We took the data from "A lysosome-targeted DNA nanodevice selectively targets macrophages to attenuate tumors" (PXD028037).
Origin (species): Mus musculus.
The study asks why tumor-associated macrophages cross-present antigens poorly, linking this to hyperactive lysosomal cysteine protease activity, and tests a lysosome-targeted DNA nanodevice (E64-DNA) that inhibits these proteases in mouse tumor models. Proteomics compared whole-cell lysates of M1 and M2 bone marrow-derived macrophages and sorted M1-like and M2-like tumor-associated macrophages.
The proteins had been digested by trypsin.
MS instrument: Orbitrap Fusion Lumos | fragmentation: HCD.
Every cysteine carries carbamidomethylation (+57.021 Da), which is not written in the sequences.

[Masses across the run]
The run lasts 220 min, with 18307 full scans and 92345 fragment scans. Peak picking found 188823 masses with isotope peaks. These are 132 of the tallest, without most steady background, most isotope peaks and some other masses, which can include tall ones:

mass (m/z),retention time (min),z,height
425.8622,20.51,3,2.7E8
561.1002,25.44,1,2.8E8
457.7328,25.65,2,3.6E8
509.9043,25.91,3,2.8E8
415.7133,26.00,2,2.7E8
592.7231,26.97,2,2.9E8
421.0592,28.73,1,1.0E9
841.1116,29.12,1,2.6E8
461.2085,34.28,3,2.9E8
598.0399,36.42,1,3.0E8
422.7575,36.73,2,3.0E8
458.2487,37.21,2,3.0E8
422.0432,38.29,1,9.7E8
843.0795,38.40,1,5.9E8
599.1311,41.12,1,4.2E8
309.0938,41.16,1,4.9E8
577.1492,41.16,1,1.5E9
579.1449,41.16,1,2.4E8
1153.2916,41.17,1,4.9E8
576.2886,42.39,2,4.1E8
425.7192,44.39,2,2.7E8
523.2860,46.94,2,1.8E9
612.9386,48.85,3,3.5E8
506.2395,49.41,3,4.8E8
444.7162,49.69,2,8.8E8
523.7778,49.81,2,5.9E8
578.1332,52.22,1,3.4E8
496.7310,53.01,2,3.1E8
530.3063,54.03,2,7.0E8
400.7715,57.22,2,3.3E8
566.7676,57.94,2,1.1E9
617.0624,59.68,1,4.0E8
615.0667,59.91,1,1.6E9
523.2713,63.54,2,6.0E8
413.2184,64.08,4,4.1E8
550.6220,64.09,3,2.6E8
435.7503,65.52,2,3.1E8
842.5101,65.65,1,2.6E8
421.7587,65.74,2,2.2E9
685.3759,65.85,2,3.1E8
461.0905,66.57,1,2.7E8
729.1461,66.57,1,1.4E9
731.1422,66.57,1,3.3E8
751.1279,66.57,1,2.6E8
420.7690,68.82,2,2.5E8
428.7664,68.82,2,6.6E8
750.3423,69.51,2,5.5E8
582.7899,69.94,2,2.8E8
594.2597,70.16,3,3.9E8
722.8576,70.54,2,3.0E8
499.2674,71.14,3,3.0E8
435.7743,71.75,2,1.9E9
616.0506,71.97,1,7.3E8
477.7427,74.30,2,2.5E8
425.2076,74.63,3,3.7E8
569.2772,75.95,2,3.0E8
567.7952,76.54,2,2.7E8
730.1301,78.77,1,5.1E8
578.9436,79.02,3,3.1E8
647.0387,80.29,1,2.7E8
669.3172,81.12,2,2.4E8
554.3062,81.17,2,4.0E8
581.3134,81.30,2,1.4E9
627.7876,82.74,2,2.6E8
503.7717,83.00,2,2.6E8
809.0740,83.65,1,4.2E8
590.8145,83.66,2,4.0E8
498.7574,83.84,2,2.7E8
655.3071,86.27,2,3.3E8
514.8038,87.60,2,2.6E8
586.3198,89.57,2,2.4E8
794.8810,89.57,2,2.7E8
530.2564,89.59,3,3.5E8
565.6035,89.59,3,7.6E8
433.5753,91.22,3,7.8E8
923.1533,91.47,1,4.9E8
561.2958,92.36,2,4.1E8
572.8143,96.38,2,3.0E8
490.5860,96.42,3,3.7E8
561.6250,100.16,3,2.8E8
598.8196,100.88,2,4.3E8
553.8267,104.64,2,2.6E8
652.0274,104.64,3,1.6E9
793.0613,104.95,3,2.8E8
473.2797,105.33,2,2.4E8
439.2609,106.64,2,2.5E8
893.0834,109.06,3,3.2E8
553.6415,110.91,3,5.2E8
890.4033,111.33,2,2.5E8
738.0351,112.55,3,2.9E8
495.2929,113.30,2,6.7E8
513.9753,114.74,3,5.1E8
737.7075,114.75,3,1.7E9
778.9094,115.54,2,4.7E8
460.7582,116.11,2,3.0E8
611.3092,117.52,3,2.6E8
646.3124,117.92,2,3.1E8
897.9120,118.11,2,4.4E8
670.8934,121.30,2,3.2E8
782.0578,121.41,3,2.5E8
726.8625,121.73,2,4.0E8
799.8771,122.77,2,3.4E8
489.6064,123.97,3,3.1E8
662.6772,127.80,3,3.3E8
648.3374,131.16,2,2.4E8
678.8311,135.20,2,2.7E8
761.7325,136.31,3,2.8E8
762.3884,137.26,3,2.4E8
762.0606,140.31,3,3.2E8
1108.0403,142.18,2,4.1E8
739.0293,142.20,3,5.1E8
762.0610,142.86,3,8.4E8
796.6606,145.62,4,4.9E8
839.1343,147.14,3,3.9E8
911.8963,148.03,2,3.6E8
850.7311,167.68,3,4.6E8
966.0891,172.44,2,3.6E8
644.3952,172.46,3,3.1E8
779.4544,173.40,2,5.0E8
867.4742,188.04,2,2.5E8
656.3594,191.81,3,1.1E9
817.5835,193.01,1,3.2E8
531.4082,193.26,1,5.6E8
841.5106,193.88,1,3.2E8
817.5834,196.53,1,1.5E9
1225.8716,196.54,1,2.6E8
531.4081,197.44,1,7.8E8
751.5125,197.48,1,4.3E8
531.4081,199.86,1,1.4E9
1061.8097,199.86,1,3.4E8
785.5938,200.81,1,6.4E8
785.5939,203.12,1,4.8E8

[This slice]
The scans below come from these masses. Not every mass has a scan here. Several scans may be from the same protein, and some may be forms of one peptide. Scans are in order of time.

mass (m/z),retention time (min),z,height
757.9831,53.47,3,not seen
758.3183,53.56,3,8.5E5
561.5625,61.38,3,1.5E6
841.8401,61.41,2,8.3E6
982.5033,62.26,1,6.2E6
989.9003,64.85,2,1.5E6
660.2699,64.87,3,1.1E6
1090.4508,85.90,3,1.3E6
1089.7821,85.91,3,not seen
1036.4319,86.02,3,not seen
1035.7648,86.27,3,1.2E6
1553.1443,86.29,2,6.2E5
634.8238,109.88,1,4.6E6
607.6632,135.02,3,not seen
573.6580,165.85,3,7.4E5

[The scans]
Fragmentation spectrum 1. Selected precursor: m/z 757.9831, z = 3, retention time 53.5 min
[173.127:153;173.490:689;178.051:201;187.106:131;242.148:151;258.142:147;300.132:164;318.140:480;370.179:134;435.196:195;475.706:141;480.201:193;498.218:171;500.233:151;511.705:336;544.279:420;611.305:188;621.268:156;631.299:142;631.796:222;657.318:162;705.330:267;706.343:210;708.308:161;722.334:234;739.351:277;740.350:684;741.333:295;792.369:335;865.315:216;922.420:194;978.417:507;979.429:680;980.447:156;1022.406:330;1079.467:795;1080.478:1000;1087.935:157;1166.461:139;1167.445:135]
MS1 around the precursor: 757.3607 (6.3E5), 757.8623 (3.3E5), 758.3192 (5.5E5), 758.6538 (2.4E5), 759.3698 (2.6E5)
Explained peaks: y3 435.196; y4 621.268; y5 708.308; y8 1022.406; y8++ 511.705; y10 1166.461; b2 187.106; b7 865.315; b8 978.417; y2-NH3 258.142
Rank 1: VSSCRDCIQSGPGCSWCQK
Estimated confidence: 90%
Runners-up: none close
Protein: Integrin beta-2 (Itgb2, P11835)

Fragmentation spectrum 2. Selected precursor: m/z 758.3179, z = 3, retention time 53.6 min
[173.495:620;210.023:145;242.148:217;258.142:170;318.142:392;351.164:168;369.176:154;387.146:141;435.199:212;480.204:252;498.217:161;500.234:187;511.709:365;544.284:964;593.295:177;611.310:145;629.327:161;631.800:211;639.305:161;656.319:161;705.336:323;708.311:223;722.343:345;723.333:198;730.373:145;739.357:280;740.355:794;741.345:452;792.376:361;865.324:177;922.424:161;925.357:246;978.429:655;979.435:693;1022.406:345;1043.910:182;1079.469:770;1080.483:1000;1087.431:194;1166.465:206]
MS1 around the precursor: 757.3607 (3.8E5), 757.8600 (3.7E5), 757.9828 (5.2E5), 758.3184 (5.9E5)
Explained peaks: y3 435.199; y5 708.311; y7 925.357; y8 1022.406; y8++ 511.709; y10 1166.465; b7 865.324; y2-NH3 258.142
Rank 1: VSSCRDCIQSGPGCSWCQK as its M+1 isotope
Estimated confidence: 90%
Runners-up: none close
Protein: Integrin beta-2 (Itgb2, P11835)

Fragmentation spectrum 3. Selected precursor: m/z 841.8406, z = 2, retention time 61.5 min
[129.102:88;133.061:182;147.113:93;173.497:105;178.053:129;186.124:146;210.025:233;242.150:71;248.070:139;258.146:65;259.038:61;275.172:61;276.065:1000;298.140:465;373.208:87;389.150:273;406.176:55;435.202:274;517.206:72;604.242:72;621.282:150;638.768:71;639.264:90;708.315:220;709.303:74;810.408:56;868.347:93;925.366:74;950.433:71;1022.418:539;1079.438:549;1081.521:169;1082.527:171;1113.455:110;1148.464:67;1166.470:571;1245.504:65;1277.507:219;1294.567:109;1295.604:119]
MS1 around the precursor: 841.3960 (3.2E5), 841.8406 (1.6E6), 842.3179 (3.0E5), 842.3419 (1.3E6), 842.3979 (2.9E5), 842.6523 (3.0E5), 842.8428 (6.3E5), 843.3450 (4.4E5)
Against scan 1, the neutral mass is about 589.26 Da lighter. Shared peaks include scan 1's y3, y4, y5, y8 and y10. Moved by the same mass: that scan's b8 to 389.150 (b3 here).
Explained peaks: y1 147.113; y2 275.172; y3 435.202; y4 621.282; y5 708.315; y6 868.347; y7 925.366; y8 1022.418; y9 1079.438; y10 1166.470; b2 276.065; b3 389.150; b4 517.206; b5 604.242; y1-H2O 129.102; y2-NH3 258.146; y10-H2O 1148.464; y11-NH3 1277.507; y11-H2O++ 638.768; a2 248.070; IQ internal 242.150; y11-H2O++ 13C 639.264
Rank 1: DCIQSGPGCSWCQK
Estimated confidence: 99%
Runners-up: none close
Protein: Integrin beta-2 (Itgb2, P11835)

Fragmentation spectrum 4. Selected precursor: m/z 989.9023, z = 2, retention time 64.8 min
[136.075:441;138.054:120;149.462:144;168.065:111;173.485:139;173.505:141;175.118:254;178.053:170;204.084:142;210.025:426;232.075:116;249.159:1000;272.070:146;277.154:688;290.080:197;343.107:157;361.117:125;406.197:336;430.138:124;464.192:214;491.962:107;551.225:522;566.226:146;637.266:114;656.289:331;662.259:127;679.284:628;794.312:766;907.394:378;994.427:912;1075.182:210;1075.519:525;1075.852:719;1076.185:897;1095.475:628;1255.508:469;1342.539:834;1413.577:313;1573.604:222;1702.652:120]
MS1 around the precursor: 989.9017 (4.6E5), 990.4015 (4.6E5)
Explained peaks: y1 175.118; y3 464.192; y4 551.225; y5 679.284; y6 794.312; y7 907.394; y8 994.427; y9 1095.475; y10 1255.508; y11 1342.539; y12 1413.577; y13 1573.604; y14 1702.652; b2 277.154; b3 406.197; b4 566.226; b5 637.266; y5-NH3 662.259; a2 249.159; CA internal 232.075; EC-H2O internal 272.070; EC internal 290.080; ECA-H2O internal 343.107; ECA internal 361.117; Y immonium 136.075
Rank 1: YLECASCTSLDQSCER
Estimated confidence: 99%
Runners-up: none close
Protein: Urokinase plasminogen activator surface receptor (Plaur, P35456)

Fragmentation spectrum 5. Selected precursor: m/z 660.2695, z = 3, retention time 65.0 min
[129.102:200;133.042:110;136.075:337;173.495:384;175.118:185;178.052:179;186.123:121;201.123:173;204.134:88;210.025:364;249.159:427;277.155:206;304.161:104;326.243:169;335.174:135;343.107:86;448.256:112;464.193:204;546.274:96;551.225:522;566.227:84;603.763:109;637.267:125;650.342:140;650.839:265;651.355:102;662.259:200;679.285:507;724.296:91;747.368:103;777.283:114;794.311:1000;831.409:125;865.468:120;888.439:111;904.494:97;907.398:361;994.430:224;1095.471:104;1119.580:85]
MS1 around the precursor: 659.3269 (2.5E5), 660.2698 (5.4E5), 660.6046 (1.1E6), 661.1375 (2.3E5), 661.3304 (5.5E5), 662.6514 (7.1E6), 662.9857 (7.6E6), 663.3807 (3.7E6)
The same neutral mass as scan 4, at another charge and at about the same time. Shared peaks include scan 4's y1, y3, y4, y5, y6, y7, y8 and y9.
Explained peaks: y1 175.118; y2 304.161; y3 464.193; y4 551.225; y5 679.285; y6 794.311; y7 907.398; y8 994.430; y9 1095.471; b2 277.155; b4 566.227; b5 637.267; b6 724.296; y5-NH3 662.259; y6-NH3 777.283; a2 249.159; SL internal 201.123; C(cam) immonium 133.042; Y immonium 136.075
Rank 1: YLECASCTSLDQSCER
Estimated confidence: 99%
Runners-up: none close
Protein: Urokinase plasminogen activator surface receptor (Plaur, P35456)

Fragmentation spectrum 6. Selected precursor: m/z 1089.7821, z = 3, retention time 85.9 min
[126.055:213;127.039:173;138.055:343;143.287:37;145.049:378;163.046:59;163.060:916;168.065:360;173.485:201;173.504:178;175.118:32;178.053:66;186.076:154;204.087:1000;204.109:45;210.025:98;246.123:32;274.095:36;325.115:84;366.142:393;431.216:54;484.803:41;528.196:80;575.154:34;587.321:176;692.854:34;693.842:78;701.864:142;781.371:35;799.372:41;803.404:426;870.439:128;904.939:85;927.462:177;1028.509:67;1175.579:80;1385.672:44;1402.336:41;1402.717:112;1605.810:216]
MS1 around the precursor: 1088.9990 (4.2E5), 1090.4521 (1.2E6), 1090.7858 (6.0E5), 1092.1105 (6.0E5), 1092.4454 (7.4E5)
Explained peaks: y1 175.118; y5 587.321; y8 870.439; y9 927.462; y10 1028.509; y11 1175.579; b8-NH3 799.372; ox HexNAc fragment 138.055; ox HexNAc-2H2O 168.065; ox HexNAc-H2O 186.076; ox HexNAc 204.087; ox HexHexNAc 366.142; ox Hex2HexNAc 528.196; Y0++ 701.864; Y1++ 803.404; Y2++ 904.939; Y0 1402.717
Rank 1: LN[Glycan:HexNAc2Hex9]FTGPGEPDSLR
Estimated confidence: 90%
Runners-up: none close
Protein: Integrin beta-2 (Itgb2, P11835)

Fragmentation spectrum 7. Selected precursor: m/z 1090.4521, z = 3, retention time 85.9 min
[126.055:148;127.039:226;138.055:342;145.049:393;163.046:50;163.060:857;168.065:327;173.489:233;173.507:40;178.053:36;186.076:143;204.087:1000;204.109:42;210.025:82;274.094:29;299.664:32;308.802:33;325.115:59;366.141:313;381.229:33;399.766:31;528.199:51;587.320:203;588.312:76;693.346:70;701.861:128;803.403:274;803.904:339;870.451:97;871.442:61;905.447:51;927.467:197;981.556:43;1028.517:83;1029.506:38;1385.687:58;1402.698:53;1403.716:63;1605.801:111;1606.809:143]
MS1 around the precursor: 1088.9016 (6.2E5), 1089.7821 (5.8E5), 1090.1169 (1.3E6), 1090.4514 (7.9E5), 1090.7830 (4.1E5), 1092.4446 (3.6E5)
Explained peaks: y5 587.320; y9 927.467; y10 1028.517; ox HexNAc fragment 138.055; ox HexNAc-2H2O 168.065; ox HexNAc-H2O 186.076; ox HexNAc 204.087; ox HexHexNAc 366.141; ox Hex2HexNAc 528.199; Y0++ 701.861; Y1++ 803.403; Y0 1402.698; Y1 1605.801; Y1++ 13C 803.904; Y1 13C 1606.809
Rank 1: LN[Glycan:HexNAc2Hex9]FTGPGEPDSLR as its M+2 isotope
Estimated confidence: 90%
Runners-up: none close
Protein: Integrin beta-2 (Itgb2, P11835)

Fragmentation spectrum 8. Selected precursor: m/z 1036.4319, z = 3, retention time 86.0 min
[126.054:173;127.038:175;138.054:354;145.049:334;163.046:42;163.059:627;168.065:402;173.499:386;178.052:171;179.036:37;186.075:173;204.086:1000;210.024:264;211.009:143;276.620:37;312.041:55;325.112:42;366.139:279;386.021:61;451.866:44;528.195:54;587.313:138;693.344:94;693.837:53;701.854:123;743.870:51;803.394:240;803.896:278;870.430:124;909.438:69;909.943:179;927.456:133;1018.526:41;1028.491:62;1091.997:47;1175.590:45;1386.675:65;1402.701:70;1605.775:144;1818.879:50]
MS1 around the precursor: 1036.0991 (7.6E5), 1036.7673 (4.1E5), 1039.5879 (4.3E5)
Explained peaks: y5 587.313; y8 870.430; y9 927.456; y10 1028.491; y11 1175.590; y9-H2O 909.438; ox HexNAc fragment 138.054; ox HexNAc-2H2O 168.065; ox HexNAc-H2O 186.075; ox HexNAc 204.086; ox HexHexNAc 366.139; ox Hex2HexNAc 528.195; Y0++ 701.854; Y1++ 803.394; Y0 1402.701; Y1 1605.775; Y1++ 13C 803.896
Rank 1: LN[Glycan:HexNAc2Hex8]FTGPGEPDSLR as its M+2 isotope
Estimated confidence: 90%
Runners-up: none close
Protein: Integrin beta-2 (Itgb2, P11835)

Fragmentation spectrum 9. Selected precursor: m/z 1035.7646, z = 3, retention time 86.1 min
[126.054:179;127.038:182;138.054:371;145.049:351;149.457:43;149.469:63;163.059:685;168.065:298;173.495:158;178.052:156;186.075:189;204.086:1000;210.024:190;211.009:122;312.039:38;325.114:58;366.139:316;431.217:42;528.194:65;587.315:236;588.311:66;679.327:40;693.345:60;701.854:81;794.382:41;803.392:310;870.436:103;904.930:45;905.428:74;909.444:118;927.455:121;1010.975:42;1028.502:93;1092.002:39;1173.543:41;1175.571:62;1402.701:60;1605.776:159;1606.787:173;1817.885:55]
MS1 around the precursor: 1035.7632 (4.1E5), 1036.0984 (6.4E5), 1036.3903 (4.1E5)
Explained peaks: y5 587.315; y8 870.436; y9 927.455; y10 1028.502; y11 1175.571; y9-H2O 909.444; ox HexNAc fragment 138.054; ox HexNAc-2H2O 168.065; ox HexNAc-H2O 186.075; ox HexNAc 204.086; ox HexHexNAc 366.139; ox Hex2HexNAc 528.194; Y0++ 701.854; Y1++ 803.392; Y2++ 904.930; Y0 1402.701; Y1 1605.776; Y2++ 13C 905.428; Y1 13C 1606.787
Rank 1: LN[Glycan:HexNAc2Hex8]FTGPGEPDSLR
Estimated confidence: 90%
Runners-up: none close
Protein: Integrin beta-2 (Itgb2, P11835)

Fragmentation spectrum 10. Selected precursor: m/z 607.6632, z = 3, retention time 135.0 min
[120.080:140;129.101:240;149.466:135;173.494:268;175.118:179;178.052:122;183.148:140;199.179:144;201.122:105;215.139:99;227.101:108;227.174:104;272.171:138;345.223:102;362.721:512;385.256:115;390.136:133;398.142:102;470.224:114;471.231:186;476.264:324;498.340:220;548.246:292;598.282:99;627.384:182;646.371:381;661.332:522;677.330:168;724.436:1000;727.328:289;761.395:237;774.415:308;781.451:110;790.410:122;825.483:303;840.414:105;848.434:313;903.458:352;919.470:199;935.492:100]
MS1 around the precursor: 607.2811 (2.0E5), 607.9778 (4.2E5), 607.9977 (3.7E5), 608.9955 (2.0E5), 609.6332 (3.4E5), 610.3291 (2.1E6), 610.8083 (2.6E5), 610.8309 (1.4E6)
Explained peaks: y1 175.118; y2 272.171; y3 385.256; y4 498.340; y5 627.384; y6 724.436; y6++ 362.721; y7 825.483; a2 129.101; PLSGD internal 470.224; PLSGDQ internal 598.282
Rank 1: GVPLSGDQEITPELLPR
Estimated confidence: 90%
Runners-up: none close
Protein: Sphingosine kinase 2 (Sphk2, Q9JIA7)
Looks chimeric with: RFDEILEASDGIMVAR/3 at m/z 607.98, with y3 345.223; y4 476.264; b4 548.246; y6 646.371; b5 661.332; y7 761.395; b6 774.415; y8 848.434; b7 903.458; y9 919.470

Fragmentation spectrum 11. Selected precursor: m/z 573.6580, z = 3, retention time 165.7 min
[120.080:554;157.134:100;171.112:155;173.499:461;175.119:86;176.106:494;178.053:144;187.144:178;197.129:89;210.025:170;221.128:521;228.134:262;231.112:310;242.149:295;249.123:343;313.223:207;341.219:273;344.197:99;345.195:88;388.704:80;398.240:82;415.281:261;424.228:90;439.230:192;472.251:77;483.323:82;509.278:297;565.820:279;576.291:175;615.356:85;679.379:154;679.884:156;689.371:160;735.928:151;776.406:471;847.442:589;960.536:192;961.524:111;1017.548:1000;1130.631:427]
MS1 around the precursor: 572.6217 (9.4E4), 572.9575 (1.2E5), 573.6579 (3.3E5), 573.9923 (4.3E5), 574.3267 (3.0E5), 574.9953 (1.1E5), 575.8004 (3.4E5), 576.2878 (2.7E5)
Explained peaks: y1 175.119; y3 439.230; y4 576.291; y5 689.371; y5++ 345.195; y6 776.406; y6++ 388.704; y7 847.442; y7++ 424.228; y8 960.536; y9 1017.548; y9++ 509.278; y10 1130.631; y10++ 565.820; y11++ 615.356; y13++ 679.379; y14++ 735.928; b2 249.123; b2-H2O 231.112; b3-H2O 344.197; b5-H2O 472.251; a2 221.128; LG internal 171.112; GAV internal 228.134; LGA internal 242.149; LGAV internal 341.219; F immonium 120.080; y13++ 13C 679.884
Rank 1: FTLGAVLGLASLHTYR
Estimated confidence: 99%
Runners-up: none close
Protein: Sphingosine kinase 2 (Sphk2, Q9JIA7)

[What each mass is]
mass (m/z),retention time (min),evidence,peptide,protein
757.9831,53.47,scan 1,VSSCRDCIQSGPGCSWCQK,Itgb2
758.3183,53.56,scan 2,VSSCRDCIQSGPGCSWCQK as its M+1 isotope,Itgb2
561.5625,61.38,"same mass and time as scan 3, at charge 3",DCIQSGPGCSWCQK,Itgb2
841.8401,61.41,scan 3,DCIQSGPGCSWCQK,Itgb2
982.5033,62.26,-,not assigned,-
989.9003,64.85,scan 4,YLECASCTSLDQSCER,Plaur
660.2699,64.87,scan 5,YLECASCTSLDQSCER,Plaur
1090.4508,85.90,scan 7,LN[Glycan:HexNAc2Hex9]FTGPGEPDSLR as its M+2 isotope,Itgb2
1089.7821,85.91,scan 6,LN[Glycan:HexNAc2Hex9]FTGPGEPDSLR,Itgb2
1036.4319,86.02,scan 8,LN[Glycan:HexNAc2Hex8]FTGPGEPDSLR as its M+2 isotope,Itgb2
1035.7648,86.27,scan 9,LN[Glycan:HexNAc2Hex8]FTGPGEPDSLR,Itgb2
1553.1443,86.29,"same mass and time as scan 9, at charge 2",LN[Glycan:HexNAc2Hex8]FTGPGEPDSLR,Itgb2
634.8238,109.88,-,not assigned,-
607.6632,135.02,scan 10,GVPLSGDQEITPELLPR,Sphk2
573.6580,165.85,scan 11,FTLGAVLGLASLHTYR,Sphk2

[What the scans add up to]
- Scans 1, 2, 3, 6, 7, 8 and 9: 3 peptides of Integrin beta-2 (Itgb2, P11835). These scans cover residues 31-62 of its 771 residues.
- Scans 10 and 11: 2 peptides of Sphingosine kinase 2 (Sphk2, Q9JIA7). These scans cover residues 128-144 and 323-338 of its 617 residues.